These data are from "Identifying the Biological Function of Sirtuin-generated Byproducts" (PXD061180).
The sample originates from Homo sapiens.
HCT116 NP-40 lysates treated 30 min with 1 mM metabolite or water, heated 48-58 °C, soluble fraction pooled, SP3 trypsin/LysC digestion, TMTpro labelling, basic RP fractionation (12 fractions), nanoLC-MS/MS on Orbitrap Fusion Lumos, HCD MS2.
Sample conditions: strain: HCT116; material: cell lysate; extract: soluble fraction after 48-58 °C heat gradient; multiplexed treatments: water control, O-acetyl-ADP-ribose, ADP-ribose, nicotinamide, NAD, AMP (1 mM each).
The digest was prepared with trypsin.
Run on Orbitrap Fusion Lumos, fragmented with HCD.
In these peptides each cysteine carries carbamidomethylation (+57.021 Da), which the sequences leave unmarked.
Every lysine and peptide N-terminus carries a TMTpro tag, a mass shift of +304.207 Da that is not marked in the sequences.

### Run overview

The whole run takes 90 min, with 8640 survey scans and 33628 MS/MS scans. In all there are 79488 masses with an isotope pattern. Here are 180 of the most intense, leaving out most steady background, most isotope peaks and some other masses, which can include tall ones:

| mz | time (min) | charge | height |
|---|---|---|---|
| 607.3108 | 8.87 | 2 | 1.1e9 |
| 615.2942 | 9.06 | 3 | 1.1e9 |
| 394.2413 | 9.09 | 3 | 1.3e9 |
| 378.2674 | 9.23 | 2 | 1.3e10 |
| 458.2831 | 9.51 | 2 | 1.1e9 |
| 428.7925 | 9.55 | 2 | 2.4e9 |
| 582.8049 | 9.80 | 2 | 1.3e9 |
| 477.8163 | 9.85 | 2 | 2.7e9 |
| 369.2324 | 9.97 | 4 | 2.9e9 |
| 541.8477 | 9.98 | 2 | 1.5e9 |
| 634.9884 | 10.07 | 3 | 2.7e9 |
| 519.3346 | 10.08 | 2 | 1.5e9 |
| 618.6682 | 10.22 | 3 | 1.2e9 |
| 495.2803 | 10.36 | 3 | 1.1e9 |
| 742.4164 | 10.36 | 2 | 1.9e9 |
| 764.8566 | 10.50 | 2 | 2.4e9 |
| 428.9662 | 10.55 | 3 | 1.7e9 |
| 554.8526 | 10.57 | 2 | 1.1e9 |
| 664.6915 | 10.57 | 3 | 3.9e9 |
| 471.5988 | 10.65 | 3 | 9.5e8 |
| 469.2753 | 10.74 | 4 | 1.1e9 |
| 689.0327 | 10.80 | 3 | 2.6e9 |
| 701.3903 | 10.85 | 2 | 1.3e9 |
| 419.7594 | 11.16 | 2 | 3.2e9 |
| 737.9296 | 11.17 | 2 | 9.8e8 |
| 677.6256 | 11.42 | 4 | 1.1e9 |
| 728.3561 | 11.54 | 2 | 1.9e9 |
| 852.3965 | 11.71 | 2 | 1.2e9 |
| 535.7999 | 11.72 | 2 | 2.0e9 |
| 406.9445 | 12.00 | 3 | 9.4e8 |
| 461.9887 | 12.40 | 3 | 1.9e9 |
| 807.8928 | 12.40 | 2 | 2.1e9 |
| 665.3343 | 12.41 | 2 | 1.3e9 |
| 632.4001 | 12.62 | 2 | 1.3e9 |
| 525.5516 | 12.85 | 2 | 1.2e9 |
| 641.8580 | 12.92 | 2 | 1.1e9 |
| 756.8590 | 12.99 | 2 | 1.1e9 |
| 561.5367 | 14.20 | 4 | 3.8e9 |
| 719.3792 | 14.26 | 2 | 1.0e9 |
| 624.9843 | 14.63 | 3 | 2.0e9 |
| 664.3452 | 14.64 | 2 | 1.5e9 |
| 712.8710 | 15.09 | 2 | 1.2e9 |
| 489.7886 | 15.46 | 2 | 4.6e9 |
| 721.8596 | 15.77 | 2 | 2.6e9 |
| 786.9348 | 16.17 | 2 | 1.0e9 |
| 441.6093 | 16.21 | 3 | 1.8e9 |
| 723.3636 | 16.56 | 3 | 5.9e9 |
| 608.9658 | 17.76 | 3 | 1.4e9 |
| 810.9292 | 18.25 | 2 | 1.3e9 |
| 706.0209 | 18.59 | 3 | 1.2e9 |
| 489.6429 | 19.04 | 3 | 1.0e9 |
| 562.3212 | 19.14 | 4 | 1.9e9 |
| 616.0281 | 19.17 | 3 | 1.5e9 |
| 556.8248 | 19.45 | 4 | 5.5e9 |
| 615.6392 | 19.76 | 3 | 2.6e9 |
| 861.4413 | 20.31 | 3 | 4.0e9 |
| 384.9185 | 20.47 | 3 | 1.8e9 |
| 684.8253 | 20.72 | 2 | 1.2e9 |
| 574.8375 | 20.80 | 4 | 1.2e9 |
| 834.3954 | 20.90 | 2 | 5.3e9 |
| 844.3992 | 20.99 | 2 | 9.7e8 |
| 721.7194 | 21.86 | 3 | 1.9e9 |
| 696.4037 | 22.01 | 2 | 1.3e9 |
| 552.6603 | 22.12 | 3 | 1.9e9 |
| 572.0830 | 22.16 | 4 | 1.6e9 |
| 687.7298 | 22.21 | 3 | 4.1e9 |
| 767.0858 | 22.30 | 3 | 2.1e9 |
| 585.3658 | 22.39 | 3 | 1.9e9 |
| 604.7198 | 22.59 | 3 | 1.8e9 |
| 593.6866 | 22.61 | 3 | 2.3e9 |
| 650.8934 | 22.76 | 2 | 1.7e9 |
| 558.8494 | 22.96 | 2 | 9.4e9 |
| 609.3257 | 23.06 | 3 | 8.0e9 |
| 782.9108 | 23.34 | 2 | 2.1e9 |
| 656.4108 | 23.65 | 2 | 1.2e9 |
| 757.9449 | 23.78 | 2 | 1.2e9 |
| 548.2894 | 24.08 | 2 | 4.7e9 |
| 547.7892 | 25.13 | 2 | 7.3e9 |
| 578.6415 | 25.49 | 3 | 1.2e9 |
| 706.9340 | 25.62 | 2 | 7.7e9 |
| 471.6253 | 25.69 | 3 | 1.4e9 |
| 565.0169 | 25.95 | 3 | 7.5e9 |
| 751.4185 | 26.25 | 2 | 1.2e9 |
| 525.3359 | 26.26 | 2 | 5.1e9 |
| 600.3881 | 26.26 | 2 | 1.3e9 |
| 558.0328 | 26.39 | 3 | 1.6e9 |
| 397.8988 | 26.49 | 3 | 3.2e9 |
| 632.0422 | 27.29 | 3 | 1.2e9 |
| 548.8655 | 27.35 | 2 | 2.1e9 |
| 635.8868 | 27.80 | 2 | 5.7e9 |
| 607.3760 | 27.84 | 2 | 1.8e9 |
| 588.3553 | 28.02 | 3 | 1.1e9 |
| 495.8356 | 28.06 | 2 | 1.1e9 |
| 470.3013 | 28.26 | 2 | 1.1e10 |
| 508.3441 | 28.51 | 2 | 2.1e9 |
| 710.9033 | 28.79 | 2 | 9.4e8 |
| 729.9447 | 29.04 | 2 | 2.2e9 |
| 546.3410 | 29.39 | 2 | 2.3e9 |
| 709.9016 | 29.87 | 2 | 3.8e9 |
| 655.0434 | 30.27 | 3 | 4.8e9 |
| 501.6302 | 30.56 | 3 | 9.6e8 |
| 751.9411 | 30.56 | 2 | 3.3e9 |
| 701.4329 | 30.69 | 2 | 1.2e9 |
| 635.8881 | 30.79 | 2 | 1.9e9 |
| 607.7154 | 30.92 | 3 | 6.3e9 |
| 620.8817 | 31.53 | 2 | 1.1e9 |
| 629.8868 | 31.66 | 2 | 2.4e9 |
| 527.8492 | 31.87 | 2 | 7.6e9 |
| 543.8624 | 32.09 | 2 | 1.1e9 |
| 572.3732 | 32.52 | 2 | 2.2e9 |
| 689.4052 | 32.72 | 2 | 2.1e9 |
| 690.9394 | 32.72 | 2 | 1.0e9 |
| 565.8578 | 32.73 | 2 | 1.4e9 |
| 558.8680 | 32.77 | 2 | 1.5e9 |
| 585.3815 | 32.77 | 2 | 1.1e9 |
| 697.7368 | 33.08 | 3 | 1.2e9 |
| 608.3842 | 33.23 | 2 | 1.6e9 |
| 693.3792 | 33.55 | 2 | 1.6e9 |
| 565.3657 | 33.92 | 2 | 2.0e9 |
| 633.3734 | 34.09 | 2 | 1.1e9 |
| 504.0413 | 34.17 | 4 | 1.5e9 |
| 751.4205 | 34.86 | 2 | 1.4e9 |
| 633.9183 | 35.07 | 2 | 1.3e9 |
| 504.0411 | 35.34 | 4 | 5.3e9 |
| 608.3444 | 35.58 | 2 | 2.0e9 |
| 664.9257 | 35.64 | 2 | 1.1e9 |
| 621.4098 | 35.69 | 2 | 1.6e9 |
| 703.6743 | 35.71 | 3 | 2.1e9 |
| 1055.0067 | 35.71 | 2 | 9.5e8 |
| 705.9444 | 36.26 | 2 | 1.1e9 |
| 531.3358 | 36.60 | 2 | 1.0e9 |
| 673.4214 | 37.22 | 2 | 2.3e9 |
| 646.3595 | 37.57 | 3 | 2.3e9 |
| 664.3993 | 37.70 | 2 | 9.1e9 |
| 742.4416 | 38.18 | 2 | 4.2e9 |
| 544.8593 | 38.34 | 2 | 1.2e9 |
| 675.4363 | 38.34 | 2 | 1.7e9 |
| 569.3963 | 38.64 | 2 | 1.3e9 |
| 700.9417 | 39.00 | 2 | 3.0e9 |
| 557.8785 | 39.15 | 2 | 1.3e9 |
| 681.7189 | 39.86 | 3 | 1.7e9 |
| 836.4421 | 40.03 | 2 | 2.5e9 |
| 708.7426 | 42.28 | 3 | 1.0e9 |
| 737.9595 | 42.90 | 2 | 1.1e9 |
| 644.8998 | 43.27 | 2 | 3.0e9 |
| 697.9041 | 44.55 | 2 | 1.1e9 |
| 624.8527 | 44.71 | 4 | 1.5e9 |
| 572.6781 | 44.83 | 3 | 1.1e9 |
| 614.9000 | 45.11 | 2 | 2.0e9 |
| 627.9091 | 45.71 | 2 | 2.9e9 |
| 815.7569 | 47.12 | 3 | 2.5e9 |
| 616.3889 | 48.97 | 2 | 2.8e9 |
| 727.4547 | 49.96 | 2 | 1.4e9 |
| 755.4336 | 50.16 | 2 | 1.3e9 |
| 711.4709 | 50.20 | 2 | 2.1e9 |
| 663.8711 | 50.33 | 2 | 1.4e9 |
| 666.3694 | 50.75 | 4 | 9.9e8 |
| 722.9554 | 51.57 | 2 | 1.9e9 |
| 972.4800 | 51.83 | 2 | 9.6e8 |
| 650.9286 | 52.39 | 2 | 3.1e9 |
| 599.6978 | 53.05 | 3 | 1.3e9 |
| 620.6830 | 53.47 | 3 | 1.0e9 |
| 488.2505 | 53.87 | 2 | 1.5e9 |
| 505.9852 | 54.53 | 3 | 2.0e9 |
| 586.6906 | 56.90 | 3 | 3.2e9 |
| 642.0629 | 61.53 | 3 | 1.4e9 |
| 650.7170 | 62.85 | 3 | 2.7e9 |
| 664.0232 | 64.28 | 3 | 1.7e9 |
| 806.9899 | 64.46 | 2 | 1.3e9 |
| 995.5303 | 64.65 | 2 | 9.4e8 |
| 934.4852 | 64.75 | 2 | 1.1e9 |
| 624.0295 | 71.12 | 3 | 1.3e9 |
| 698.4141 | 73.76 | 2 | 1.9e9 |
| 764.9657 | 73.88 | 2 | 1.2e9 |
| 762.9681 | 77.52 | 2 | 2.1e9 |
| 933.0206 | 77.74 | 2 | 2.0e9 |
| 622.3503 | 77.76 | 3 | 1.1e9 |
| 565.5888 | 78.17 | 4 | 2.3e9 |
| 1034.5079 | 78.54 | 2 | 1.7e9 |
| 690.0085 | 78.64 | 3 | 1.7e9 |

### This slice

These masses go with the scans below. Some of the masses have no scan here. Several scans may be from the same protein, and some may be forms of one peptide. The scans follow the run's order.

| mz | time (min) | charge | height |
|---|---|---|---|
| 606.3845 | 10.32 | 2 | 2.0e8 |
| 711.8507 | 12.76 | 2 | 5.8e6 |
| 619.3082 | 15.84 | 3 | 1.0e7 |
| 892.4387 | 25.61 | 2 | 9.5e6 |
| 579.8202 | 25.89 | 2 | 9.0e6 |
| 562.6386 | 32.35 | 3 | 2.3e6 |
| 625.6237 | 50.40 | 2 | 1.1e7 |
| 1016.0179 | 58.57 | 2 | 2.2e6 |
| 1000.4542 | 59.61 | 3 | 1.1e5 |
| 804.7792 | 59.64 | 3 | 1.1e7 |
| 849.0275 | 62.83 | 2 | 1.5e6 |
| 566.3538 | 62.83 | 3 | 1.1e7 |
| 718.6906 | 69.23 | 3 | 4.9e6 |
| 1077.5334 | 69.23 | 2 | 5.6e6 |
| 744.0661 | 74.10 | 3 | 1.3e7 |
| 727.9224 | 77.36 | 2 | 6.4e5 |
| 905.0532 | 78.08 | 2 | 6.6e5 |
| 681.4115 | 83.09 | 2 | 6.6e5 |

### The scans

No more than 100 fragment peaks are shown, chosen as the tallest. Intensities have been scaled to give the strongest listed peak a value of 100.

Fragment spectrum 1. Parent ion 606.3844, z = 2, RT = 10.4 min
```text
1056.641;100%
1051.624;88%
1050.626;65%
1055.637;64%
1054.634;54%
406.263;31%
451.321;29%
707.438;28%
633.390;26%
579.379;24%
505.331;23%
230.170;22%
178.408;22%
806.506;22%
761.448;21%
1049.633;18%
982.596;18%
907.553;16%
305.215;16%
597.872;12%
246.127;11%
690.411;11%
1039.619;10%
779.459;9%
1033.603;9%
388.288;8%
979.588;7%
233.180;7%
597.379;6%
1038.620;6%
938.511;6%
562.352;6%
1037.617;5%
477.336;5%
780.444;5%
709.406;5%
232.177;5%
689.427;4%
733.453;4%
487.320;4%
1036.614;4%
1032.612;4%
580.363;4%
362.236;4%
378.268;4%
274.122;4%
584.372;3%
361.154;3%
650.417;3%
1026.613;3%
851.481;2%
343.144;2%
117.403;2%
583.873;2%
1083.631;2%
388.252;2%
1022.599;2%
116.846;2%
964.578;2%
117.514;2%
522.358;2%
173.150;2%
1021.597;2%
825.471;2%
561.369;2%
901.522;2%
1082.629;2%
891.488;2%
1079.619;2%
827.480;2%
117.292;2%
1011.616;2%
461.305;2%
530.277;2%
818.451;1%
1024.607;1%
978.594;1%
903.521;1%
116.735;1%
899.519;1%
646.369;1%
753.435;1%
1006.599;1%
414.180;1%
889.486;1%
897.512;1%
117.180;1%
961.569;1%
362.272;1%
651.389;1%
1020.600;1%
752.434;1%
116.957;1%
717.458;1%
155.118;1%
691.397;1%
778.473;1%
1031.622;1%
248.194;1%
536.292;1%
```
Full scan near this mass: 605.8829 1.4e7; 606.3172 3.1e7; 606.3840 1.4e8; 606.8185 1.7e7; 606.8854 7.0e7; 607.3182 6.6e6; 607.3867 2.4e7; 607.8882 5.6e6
Match: SLGAGAK
Assignment confidence: probable
Fragment annotation:
451.321: y1
707.438: y5
633.390: b4
579.379: y3
505.331: b2
761.448: b6
305.215: intact tag
597.872: prec-NH3^2+
690.411: b5
597.379: prec-H2O^2+
562.352: b3
477.336: a2
733.453: a6
487.320: b2-H2O
650.417: y4
522.358: y2
561.369: y3-H2O

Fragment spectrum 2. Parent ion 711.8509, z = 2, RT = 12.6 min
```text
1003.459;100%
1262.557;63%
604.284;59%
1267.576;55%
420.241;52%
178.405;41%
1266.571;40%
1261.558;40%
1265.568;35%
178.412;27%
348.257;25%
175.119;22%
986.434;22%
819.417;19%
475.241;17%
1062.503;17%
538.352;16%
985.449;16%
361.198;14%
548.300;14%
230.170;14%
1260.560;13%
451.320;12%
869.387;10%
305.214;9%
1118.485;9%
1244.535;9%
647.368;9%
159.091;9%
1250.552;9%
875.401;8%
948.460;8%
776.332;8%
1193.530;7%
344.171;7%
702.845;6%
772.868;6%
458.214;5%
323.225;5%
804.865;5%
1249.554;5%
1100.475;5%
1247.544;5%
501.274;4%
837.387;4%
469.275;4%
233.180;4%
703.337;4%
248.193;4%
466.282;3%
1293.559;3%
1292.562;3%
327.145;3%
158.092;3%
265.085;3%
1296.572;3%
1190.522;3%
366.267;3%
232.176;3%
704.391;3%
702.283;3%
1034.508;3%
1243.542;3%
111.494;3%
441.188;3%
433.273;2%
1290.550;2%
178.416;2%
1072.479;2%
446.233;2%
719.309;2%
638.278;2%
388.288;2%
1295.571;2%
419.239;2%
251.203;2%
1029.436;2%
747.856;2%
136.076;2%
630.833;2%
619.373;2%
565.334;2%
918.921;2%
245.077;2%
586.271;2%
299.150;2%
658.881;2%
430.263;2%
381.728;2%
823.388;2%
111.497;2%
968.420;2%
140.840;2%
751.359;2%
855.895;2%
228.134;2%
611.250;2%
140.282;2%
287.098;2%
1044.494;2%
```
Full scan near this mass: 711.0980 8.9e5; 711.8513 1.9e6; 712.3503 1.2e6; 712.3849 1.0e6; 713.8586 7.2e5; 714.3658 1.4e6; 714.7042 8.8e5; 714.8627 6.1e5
Match: N[Deamidated]QVGDENWR
Assignment confidence: secure
Fragment annotation:
1003.459: y8
604.284: y4
420.241: b1
175.119: y1
986.434: y8-NH3
819.417: b5
475.241: y3
1062.503: b7
985.449: y8-H2O
361.198: y2
548.300: b2
305.214: intact tag
647.368: b3
159.091: immonium W
875.401: y7
948.460: b6
776.332: y6
344.171: y2-NH3
702.845: prec-H2O^2+
458.214: y3-NH3
703.337: prec-NH3^2+
158.092: y1-NH3
704.391: b4
702.283: y5-NH3
1034.508: a7
719.309: y5
619.373: a3
245.077: int. DE
586.271: y4-H2O
228.134: int. QV
1044.494: b7-H2O

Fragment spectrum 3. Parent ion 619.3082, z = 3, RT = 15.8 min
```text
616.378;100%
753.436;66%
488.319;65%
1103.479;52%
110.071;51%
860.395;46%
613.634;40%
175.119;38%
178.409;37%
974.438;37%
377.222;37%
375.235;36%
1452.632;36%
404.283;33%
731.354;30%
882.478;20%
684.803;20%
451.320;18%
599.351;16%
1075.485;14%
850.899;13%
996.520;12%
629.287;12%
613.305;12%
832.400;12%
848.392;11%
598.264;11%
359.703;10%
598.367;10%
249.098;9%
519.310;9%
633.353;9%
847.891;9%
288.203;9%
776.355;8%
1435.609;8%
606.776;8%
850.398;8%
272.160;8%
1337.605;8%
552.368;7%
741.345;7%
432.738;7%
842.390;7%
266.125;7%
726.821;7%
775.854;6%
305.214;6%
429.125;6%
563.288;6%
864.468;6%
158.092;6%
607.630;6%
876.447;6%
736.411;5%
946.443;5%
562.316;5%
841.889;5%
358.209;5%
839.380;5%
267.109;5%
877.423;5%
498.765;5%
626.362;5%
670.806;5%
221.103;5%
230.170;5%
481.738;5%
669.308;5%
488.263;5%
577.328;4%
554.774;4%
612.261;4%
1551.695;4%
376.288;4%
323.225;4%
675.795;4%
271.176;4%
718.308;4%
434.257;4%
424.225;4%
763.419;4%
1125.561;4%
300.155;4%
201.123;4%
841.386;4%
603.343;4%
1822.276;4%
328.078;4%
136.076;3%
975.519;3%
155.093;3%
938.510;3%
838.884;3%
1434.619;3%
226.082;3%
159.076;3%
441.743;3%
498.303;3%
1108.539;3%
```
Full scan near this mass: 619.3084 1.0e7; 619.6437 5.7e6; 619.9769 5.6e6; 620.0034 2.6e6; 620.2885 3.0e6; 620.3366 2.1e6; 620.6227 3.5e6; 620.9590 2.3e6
Match: VDN[Ammonia-loss]DENEHQLSLR
Assignment confidence: uncertain
Fragment annotation:
616.378: y5
753.436: y6
488.319: y4
1103.479: b7
110.071: immonium H
860.395: b5
613.634: prec-NH3^3+
175.119: y1
974.438: b6
377.222: y6^2+
375.235: y3
1452.632: y12
404.283: b1
731.354: b4
882.478: y7
684.803: b9^2+
599.351: y5-NH3
1075.485: a7
996.520: y8
613.305: prec-H2O^3+
832.400: b12-H2O^2+
598.367: y5-H2O
249.098: int. EH-H2O
519.310: b2
288.203: y2
776.355: b11-NH3^2+
1435.609: y12-NH3
1337.605: y11
741.345: b10^2+
432.738: y7-H2O^2+
842.390: b5-H2O
266.125: int. HQ
726.821: y12^2+
775.854: b11-H2O^2+
305.214: intact tag
563.288: y9^2+
864.468: y7-H2O
158.092: y1-NH3
736.411: y6-NH3
946.443: a6
358.209: y3-NH3
267.109: int. EH
498.765: y8^2+
669.308: y11^2+
554.774: y9-NH3^2+
612.261: b8-NH3^2+
1551.695: b11-NH3
376.288: a1
675.795: b9-H2O^2+
271.176: y2-NH3
718.308: y12-NH3^2+
1125.561: y9
201.123: int. LS
328.078: int. DN[Ammonia-loss]D
1434.619: y12-H2O
441.743: y7^2+
1108.539: y9-NH3

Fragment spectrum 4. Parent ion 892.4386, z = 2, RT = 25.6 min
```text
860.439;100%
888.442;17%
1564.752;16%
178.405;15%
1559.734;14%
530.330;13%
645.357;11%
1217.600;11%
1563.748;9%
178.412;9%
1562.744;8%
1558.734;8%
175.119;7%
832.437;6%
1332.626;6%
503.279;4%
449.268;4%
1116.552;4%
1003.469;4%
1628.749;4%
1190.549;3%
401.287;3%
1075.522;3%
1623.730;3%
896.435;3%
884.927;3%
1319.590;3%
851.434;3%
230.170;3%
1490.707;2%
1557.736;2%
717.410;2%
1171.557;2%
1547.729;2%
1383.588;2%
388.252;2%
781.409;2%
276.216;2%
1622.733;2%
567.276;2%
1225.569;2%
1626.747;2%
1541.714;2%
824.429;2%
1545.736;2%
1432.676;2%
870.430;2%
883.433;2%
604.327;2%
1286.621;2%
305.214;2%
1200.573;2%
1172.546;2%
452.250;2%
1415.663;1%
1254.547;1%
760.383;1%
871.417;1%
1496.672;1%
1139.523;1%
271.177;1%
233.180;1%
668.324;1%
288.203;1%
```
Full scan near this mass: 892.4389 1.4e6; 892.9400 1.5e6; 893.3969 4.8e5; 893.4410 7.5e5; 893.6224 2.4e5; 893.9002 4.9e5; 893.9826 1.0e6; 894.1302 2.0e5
Match: M[Oxidation]DTIDQDDELIR
Assignment confidence: secure
Fragment annotation:
860.439: prec-CH4SO^2+
888.442: y7
530.330: y4
645.357: y5
1217.600: y10
175.119: y1
832.437: b5-CH4SO
1332.626: y11
503.279: b2-CH4SO
1116.552: y9
1003.469: y8
1190.549: b8-CH4SO
401.287: y3
1075.522: b7-CH4SO
896.435: b5
1319.590: b9-CH4SO
717.410: b4-CH4SO
1383.588: b9
781.409: b4
567.276: b2
1432.676: b10-CH4SO
870.430: y7-H2O
883.433: prec-H2O^2+
604.327: b3-CH4SO
305.214: intact tag
1200.573: y10-NH3
452.250: b1
1254.547: b8
760.383: y6
871.417: y7-NH3
1496.672: b10
1139.523: b7
271.177: y2-NH3
668.324: b3
288.203: y2

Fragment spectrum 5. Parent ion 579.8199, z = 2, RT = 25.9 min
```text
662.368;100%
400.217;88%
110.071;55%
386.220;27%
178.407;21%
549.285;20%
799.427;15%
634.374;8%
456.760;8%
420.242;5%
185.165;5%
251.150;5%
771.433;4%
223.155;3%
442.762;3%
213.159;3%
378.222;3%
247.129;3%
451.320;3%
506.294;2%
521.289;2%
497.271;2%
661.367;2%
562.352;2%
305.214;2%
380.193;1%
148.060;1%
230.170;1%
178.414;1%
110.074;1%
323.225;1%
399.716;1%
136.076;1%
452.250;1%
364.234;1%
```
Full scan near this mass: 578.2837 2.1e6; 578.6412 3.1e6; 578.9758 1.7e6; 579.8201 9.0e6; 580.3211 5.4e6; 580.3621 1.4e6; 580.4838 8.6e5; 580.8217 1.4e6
Match: DELHIVE
Assignment confidence: secure
Fragment annotation:
662.368: b3
400.217: b4^2+
110.071: immonium H
549.285: b2
799.427: b4
634.374: a3
456.760: b5^2+
420.242: b1
185.165: int. IV-CO
251.150: int. LH
771.433: a4
223.155: int. LH-CO
213.159: int. IV
247.129: y2
506.294: b6^2+
521.289: a2
497.271: y4
305.214: intact tag
380.193: int. ELH
148.060: y1
364.234: int. LHI

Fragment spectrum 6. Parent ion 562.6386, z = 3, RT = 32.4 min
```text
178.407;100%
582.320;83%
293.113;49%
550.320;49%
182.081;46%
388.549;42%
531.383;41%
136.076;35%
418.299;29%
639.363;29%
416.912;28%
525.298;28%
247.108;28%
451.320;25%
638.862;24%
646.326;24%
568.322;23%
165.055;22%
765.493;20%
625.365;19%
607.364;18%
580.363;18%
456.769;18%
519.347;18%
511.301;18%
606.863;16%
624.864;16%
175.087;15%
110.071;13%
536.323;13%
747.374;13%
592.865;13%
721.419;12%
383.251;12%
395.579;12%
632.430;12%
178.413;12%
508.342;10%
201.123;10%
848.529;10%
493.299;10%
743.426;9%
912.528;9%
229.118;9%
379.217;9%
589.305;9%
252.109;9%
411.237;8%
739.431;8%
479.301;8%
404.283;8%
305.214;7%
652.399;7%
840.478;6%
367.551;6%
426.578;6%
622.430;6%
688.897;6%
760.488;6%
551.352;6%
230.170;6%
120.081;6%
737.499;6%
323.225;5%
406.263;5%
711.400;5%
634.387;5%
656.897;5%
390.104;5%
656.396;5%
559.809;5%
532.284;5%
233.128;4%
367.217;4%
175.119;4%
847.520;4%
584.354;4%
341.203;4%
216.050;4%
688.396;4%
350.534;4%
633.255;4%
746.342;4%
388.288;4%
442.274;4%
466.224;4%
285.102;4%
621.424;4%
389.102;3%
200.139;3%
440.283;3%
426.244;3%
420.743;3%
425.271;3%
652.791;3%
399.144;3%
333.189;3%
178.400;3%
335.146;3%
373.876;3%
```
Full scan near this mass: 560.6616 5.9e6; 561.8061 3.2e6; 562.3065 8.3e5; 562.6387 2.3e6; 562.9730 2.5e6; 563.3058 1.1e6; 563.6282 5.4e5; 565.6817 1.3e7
Match: LLPHM[Oxidation]HNIVEY
Assignment confidence: secure
Fragment annotation:
582.320: b7^2+
293.113: y2-H2O
182.081: y1
531.383: b2
136.076: immonium Y
418.299: b1
639.363: b8^2+ iso1
525.298: b6^2+
638.862: b8^2+
765.493: b4
456.769: b5^2+
110.071: immonium H
383.251: b4^2+
848.529: b5-CH4SO
912.528: b5
305.214: intact tag
688.897: b9^2+ iso1
737.499: a4
688.396: b9^2+
633.255: int. PHM[Oxidation]HN
746.342: int. PHM[Oxidation]HNI
399.144: int. M[Oxidation]HN

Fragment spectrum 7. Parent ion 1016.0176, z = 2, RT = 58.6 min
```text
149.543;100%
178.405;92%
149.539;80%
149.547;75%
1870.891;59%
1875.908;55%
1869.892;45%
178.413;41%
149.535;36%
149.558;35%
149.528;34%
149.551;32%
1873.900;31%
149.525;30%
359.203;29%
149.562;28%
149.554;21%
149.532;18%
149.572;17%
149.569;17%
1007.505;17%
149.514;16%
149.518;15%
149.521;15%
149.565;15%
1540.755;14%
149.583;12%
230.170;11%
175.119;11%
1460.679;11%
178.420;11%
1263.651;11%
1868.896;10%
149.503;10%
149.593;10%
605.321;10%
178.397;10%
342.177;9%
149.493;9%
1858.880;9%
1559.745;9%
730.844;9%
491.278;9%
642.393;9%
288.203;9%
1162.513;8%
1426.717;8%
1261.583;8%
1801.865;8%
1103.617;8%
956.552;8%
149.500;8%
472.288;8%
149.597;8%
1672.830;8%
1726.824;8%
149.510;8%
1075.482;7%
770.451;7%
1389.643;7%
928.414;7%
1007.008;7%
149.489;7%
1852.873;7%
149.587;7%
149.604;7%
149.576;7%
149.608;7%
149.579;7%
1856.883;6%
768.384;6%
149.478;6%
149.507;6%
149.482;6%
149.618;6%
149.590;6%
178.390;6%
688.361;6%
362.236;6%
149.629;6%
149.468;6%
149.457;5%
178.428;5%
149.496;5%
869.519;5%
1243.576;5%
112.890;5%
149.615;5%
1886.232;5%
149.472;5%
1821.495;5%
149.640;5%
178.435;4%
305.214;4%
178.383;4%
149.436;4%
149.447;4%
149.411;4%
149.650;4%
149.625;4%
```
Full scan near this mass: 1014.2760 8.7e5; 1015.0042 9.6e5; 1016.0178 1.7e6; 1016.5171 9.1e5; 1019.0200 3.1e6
Match: GENYCFSVQAVIPSR
Assignment confidence: secure
Fragment annotation:
359.203: y3
1007.505: prec-NH3^2+
1540.755: y13
175.119: y1
1460.679: b10
1263.651: y11
605.321: b3
342.177: y3-NH3
1559.745: b11
491.278: b2
642.393: y6
1162.513: b7
1426.717: y12
1261.583: b8
1103.617: y10
956.552: y9
472.288: y4
1672.830: b12
1075.482: b6
770.451: y7
1389.643: b9
928.414: b5
1007.008: prec-H2O^2+
768.384: b4
362.236: b1
869.519: y8
1243.576: b8-H2O
305.214: intact tag

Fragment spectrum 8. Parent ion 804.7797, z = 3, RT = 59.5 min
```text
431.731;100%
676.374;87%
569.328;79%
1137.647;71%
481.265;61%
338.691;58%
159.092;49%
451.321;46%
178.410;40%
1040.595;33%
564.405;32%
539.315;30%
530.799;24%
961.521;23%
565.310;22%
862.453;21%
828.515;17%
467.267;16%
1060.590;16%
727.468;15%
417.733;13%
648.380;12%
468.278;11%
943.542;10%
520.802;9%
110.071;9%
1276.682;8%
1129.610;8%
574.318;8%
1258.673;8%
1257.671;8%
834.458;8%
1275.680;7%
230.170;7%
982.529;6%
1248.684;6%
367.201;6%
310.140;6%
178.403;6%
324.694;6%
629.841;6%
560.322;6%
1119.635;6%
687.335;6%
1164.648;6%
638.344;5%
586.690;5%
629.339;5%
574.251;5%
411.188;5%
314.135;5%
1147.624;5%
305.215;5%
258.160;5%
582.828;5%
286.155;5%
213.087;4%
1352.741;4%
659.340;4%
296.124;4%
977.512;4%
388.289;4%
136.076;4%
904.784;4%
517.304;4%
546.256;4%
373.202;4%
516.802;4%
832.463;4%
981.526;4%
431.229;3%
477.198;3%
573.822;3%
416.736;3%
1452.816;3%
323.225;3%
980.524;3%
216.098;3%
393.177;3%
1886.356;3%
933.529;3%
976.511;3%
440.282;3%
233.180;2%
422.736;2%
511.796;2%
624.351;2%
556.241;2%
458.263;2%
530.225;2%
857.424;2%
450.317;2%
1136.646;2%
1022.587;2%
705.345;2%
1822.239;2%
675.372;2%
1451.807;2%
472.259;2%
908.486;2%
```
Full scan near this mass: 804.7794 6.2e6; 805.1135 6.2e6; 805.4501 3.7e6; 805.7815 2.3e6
Match: YAHWVVSQPPDTYLK
Assignment confidence: secure
Fragment annotation:
431.731: b4^2+
676.374: b3
569.328: y7^2+
1137.647: y7
481.265: b5^2+
338.691: b3^2+
159.092: immonium W
451.321: y1
1040.595: y6
564.405: y2
539.315: b2
530.799: b6^2+
961.521: b5
565.310: b7-H2O^2+
862.453: b4
828.515: y4
1060.590: b6
727.468: y3
648.380: a3
468.278: b1
943.542: y5
520.802: y6^2+
110.071: immonium H
1276.682: b8 iso1
1129.610: b7-H2O
574.318: b7^2+
1258.673: b8-H2O iso1
1257.671: b8-H2O
834.458: a4
1275.680: b8
1248.684: y8-NH3
310.140: int. PPD
629.841: b8-H2O^2+ iso1
560.322: y7-H2O^2+
1119.635: y7-H2O
687.335: int. PPDTYL
638.344: b8^2+
629.339: b8-H2O^2+
574.251: int. PPDTY
411.188: int. PPDT
314.135: int. PDT
1147.624: b7
305.215: intact tag
258.160: int. WV-CO
286.155: int. WV
213.087: int. PD
1352.741: y9
296.124: int. PDT-H2O
136.076: immonium Y
477.198: int. PDTY
1452.816: y10 iso1
216.098: int. SQ
933.529: a5
440.282: a1
511.796: y6-H2O^2+
624.351: y8-H2O^2+
1022.587: y6-H2O
1451.807: y10
472.259: b5-H2O^2+

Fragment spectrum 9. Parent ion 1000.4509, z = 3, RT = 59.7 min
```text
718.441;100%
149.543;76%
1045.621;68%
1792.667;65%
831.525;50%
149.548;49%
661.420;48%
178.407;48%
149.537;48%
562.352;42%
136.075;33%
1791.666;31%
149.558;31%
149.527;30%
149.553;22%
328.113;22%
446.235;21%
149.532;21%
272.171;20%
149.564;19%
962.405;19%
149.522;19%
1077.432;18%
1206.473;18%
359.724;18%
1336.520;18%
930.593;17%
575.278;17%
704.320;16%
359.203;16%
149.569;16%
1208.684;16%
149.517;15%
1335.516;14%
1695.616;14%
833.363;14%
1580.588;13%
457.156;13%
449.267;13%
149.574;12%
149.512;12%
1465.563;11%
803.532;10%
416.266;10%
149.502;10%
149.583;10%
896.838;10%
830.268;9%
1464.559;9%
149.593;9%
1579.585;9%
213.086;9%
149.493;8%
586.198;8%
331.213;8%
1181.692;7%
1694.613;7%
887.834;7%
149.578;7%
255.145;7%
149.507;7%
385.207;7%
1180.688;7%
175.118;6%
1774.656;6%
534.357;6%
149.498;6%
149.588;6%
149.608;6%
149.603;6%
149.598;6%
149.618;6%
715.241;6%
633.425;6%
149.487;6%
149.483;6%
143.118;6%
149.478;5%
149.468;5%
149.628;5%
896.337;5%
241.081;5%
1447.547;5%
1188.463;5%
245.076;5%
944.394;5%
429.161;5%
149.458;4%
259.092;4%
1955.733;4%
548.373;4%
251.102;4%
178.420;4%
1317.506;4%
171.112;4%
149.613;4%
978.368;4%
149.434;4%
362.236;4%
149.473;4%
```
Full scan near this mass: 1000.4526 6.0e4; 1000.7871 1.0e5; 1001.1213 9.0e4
Match: GSLVGLVDYPDDEEEDEEEESSPR
Assignment confidence: secure
Fragment annotation:
718.441: b5
1045.621: b8
1792.667: y15 iso1
831.525: b6
661.420: b4
562.352: b3
136.075: immonium Y
1791.666: y15
328.113: int. PDD
446.235: y4
272.171: y2
962.405: y8
1077.432: y9
1206.473: y10
1336.520: y11 iso1
930.593: b7
575.278: y5
704.320: y6
359.203: y3
1208.684: b9
1335.516: y11
1695.616: y14 iso1
833.363: y7
1580.588: y13 iso1
457.156: int. PDDE
449.267: b2
1465.563: y12 iso1
803.532: a6
896.838: y15^2+ iso1
1464.559: y12
1579.585: y13
213.086: int. PD
586.198: int. PDDEE
1181.692: a9 iso1
1694.613: y14
255.145: y2-NH3
385.207: int. GLVD
1180.688: a9
175.118: y1
534.357: a3
715.241: int. PDDEEE
633.425: a4
143.118: int. GL-CO
896.337: y15^2+
241.081: int. EE-H2O
1188.463: y10-H2O
245.076: int. DE
944.394: y8-H2O
259.092: int. EE
1317.506: y11-H2O
171.112: int. GL
362.236: b1

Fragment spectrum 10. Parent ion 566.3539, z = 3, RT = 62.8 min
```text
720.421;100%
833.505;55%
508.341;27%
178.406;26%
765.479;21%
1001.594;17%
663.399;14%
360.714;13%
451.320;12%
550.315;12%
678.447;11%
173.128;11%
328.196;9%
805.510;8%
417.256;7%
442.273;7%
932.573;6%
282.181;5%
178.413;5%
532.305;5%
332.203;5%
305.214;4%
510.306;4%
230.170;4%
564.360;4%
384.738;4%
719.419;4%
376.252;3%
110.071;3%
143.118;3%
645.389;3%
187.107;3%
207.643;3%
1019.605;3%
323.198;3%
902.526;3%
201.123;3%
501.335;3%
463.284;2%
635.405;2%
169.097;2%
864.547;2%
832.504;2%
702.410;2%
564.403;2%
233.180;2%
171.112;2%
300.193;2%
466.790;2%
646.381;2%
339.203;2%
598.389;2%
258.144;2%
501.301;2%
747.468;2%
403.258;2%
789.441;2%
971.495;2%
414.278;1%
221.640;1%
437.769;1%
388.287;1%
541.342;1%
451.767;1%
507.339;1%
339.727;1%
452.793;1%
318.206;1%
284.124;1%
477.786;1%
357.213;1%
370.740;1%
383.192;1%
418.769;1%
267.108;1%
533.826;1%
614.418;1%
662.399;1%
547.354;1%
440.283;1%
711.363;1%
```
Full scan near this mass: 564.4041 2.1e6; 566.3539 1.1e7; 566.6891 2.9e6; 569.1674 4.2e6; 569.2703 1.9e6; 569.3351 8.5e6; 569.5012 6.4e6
Match: ASSLGLVSLGGK
Assignment confidence: secure
Fragment annotation:
720.421: b5
833.505: b6
508.341: y2
765.479: y5
1001.594: b8-H2O
663.399: b4
451.320: y1
550.315: b3
678.447: y4
173.128: int. SL-CO
805.510: a6
932.573: b7
282.181: int. LVS-H2O
532.305: b3-H2O
305.214: intact tag
376.252: b1
143.118: int. LG-CO
645.389: b4-H2O
187.107: int. VS
1019.605: b8
201.123: int. SL
463.284: b2
635.405: a4
169.097: int. VS-H2O
864.547: y6
702.410: b5-H2O
171.112: int. LG
300.193: int. LVS
258.144: int. SLG
747.468: y5-H2O
339.727: y4^2+
357.213: int. GLVS
547.354: y3-H2O

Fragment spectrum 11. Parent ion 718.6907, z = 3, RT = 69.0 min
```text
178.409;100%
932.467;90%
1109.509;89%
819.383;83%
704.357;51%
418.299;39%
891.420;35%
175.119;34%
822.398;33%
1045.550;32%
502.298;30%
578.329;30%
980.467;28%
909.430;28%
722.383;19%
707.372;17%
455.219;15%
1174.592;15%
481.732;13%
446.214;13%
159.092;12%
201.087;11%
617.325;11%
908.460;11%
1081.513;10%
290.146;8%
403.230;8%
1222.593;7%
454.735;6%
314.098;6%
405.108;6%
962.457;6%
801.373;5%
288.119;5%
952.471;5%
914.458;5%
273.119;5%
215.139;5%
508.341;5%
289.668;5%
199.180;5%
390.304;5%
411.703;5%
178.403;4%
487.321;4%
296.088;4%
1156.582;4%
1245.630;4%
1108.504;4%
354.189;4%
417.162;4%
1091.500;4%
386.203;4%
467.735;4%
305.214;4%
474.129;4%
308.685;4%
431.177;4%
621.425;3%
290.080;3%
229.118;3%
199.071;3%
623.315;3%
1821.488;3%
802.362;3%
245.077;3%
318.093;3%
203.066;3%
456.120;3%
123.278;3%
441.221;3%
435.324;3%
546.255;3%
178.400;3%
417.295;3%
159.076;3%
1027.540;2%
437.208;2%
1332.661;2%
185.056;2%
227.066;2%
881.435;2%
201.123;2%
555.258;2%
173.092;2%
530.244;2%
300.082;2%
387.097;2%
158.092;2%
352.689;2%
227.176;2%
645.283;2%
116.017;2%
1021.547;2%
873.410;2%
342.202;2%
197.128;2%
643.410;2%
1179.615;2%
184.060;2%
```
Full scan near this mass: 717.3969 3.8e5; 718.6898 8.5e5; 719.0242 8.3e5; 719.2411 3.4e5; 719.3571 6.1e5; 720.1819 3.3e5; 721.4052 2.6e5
Match: ICEDSAEILDSDVLDR
Assignment confidence: secure
Fragment annotation:
932.467: y8
1109.509: b7
819.383: y7
704.357: y6
418.299: b1
891.420: b5-H2O
175.119: y1
822.398: b4
1045.550: y9
502.298: y4
578.329: b2
980.467: b6
909.430: b5
707.372: b3
1174.592: y10
201.087: int. AE
617.325: y5
1081.513: a7
290.146: y2
403.230: y3
1222.593: b8
405.108: int. CED
962.457: b6-H2O
801.373: y7-H2O
288.119: int. SAE
952.471: a6
914.458: y8-H2O
273.119: y2-NH3
199.180: int. IL-CO
390.304: a1
1156.582: y10-H2O
1245.630: y11
417.162: int. DSDV
1091.500: b7-H2O
386.203: y3-NH3
305.214: intact tag
431.177: int. LDSD
290.080: int. CE
229.118: int. LD
623.315: y11^2+
802.362: y7-NH3
245.077: int. ED
318.093: int. DSD
203.066: int. DS
159.076: int. SA
1027.540: y9-H2O
1332.661: y12
185.056: int. DS-H2O
227.066: int. ED-H2O
881.435: a5
201.123: int. LD-CO
173.092: int. AE-CO
300.082: int. DSD-H2O
387.097: int. CED-H2O
158.092: y1-NH3
227.176: int. IL
342.202: int. ILD

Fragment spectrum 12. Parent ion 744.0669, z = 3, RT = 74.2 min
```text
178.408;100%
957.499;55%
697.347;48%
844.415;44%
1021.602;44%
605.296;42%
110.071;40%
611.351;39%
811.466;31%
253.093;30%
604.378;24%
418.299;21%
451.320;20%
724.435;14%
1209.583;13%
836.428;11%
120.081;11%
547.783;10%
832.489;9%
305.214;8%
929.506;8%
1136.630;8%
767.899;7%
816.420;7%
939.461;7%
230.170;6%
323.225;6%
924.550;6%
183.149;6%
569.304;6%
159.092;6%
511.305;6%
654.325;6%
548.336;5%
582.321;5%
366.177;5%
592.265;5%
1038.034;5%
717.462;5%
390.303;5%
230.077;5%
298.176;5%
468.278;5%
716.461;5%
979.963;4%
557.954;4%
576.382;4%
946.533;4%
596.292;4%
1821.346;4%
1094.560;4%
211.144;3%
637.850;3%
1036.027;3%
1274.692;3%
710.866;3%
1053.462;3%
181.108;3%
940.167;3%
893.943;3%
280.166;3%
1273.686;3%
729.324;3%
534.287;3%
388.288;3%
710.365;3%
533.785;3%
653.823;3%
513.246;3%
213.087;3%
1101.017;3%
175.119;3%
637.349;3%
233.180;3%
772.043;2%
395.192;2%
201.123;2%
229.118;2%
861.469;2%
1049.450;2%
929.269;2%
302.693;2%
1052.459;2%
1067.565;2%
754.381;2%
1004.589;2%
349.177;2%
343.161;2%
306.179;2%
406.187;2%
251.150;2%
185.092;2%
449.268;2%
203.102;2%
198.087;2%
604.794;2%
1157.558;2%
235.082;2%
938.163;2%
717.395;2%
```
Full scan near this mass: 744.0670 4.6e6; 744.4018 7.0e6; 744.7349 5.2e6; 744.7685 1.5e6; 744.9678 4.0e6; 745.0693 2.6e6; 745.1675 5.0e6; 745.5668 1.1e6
Match: YNDFLHDPLSLCK
Assignment confidence: secure
Fragment annotation:
957.499: b5
697.347: b3
844.415: b4
1021.602: y6
605.296: b7^2+
110.071: immonium H
611.351: y2
811.466: y4
253.093: int. HD
451.320: y1
724.435: y3
1209.583: b7
120.081: immonium F
547.783: b6^2+
305.214: intact tag
929.506: a5
1136.630: y7
816.420: y11-NH3^2+
924.550: y5
183.149: int. PL-CO
511.305: y6^2+
582.321: b2
366.177: int. LHD
230.077: int. ND
298.176: int. PLS
468.278: b1
596.292: b7-H2O^2+
1094.560: b6
211.144: int. PL
637.850: y8^2+ iso1
1274.692: y8 iso1
710.866: b9^2+ iso1
280.166: int. PLS-H2O
1273.686: y8
710.365: b9^2+
653.823: b8^2+
513.246: int. DFLH
213.087: int. DP
637.349: y8^2+
201.123: int. LS
306.179: y2^2+
251.150: int. LH
185.092: int. DP-CO

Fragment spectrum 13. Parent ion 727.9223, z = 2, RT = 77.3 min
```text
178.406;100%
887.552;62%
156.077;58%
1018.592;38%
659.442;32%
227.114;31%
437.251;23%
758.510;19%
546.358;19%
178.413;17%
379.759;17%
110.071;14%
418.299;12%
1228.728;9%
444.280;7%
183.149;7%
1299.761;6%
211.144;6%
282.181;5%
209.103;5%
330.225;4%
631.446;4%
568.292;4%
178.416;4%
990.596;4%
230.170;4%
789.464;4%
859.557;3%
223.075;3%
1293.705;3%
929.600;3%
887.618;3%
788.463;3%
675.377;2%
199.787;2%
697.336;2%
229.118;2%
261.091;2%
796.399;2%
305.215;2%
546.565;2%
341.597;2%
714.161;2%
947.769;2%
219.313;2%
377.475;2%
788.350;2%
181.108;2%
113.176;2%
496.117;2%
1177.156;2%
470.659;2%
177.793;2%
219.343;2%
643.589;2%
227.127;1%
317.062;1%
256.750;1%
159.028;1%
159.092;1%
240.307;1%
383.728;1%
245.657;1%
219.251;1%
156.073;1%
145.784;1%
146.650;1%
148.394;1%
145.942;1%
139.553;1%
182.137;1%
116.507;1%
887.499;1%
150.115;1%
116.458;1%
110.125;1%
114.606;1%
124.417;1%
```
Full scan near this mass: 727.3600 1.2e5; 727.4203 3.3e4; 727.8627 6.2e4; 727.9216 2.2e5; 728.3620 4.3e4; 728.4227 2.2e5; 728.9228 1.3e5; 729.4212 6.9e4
Match: LQIVEMPLAH
Assignment confidence: secure
Fragment annotation:
887.552: b5
156.077: y1
1018.592: b6
659.442: b3
227.114: y2
437.251: y4
758.510: b4
546.358: b2
110.071: immonium H
418.299: b1
1228.728: b8
183.149: int. PL-CO
1299.761: b9
211.144: int. PL
282.181: int. PLA
209.103: y2-H2O
631.446: a3
568.292: y5
990.596: a6
859.557: a5
697.336: y6
229.118: int. VE
261.091: int. EM
796.399: y7
305.215: intact tag

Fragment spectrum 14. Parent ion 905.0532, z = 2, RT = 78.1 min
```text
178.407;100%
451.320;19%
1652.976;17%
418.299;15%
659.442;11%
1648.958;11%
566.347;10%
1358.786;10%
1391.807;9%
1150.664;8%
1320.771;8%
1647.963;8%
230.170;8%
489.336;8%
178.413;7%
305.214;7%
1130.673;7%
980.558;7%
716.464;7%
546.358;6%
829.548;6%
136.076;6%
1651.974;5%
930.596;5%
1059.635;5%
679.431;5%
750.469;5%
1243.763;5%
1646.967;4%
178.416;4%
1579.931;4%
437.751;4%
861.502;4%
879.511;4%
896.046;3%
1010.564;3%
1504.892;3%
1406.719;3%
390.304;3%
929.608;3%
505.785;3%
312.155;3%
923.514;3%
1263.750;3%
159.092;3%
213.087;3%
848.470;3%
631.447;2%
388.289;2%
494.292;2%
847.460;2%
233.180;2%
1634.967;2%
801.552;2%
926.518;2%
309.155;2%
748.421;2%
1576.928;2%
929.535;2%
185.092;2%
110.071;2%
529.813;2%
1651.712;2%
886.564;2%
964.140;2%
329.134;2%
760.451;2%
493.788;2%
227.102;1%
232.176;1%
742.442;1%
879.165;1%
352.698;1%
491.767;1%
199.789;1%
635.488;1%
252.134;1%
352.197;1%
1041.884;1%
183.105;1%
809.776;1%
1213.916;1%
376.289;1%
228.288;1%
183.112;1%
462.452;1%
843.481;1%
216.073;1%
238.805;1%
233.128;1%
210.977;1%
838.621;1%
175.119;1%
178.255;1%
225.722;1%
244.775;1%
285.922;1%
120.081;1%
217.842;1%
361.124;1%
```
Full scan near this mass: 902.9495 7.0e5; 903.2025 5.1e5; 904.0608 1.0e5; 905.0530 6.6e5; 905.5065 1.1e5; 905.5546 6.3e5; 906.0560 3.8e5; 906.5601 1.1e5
Match: LAGLGLTEAIDK
Assignment confidence: secure
Fragment annotation:
451.320: y1
418.299: b1
659.442: b4
566.347: y2
1358.786: b11
1391.807: y11
1150.664: y8
1320.771: y10
489.336: b2
305.214: intact tag
1130.673: b9
980.558: y6
716.464: b5
546.358: b3
829.548: b6
930.596: b7
1059.635: b8
679.431: y3
750.469: y4
1243.763: b10
861.502: y5-H2O
879.511: y5
896.046: prec-H2O^2+
390.304: a1
1263.750: y9
631.447: a4
801.552: a6

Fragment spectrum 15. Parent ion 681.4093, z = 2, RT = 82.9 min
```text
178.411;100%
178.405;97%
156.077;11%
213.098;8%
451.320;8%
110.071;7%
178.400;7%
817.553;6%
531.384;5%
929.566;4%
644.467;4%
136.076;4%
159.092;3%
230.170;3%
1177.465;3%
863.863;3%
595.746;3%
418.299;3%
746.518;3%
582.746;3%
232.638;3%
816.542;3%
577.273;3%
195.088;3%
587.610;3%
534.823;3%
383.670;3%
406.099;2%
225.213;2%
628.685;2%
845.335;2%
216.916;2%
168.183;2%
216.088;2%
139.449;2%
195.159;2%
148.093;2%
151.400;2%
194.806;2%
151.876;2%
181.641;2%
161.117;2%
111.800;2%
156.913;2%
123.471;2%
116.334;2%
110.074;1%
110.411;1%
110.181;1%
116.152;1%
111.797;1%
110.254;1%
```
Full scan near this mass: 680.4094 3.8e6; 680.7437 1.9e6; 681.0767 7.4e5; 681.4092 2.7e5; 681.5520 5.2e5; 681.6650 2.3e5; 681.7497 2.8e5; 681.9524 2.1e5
Match: LLLTAIGYGH
Assignment confidence: favoured
Fragment annotation:
156.077: y1
213.098: y2
110.071: immonium H
531.384: b2
644.467: b3
136.076: immonium Y
418.299: b1
195.088: y2-H2O

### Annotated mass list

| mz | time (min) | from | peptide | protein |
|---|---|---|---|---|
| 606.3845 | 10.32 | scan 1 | SLGAGAK | NPM1 |
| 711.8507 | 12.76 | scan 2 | N[Deamidated]QVGDENWR | TNPO1 |
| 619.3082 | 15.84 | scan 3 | VDN[Ammonia-loss]DENEHQLSLR (only a guess) | NPM1, if the peptide is right |
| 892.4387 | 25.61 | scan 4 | M[Oxidation]DTIDQDDELIR | USP9X |
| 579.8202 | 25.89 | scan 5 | DELHIVE | NPM1 |
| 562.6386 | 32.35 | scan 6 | LLPHM[Oxidation]HNIVEY | TNPO1 |
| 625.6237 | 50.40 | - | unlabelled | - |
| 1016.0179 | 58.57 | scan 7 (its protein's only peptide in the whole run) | GENYCFSVQAVIPSR | F3 (rests on one peptide) |
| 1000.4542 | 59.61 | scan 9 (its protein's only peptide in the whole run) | GSLVGLVDYPDDEEEDEEEESSPR | PPP4R3B (rests on one peptide) |
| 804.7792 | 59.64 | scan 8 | YAHWVVSQPPDTYLK | TNPO1 |
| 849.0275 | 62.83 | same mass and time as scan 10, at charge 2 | ASSLGLVSLGGK | SERPINH1 |
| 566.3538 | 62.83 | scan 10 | ASSLGLVSLGGK | SERPINH1 |
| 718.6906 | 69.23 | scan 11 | ICEDSAEILDSDVLDR | TNPO1 |
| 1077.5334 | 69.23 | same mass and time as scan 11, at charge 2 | ICEDSAEILDSDVLDR | TNPO1 |
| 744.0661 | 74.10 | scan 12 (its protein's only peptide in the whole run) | YNDFLHDPLSLCK | PLBD2 (rests on one peptide) |
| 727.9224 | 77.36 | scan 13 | LQIVEMPLAH | SERPINH1 |
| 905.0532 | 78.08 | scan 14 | LAGLGLTEAIDK | SERPINH1 |
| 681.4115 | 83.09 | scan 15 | LLLTAIGYGH (uncertain) | USP9X (or a close relative), if the peptide is right |

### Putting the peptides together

- Scans 1 and 5: 2 peptides of Nucleophosmin (NPM1, P06748). These scans cover residues 48-61 of its 294 residues. Scan 3 may belong here too.
- Scans 2, 6, 8 and 11: 4 peptides of Transportin-1 (TNPO1, Q92973). These scans cover residues 163-178, 258-268, 473-487 and 870-878 of its 898 residues.
- Scans 10, 13 and 14: 3 peptides of Serpin H1 (SERPINH1, P50454). These scans cover residues 75-86, 253-262 and 321-332 of its 418 residues.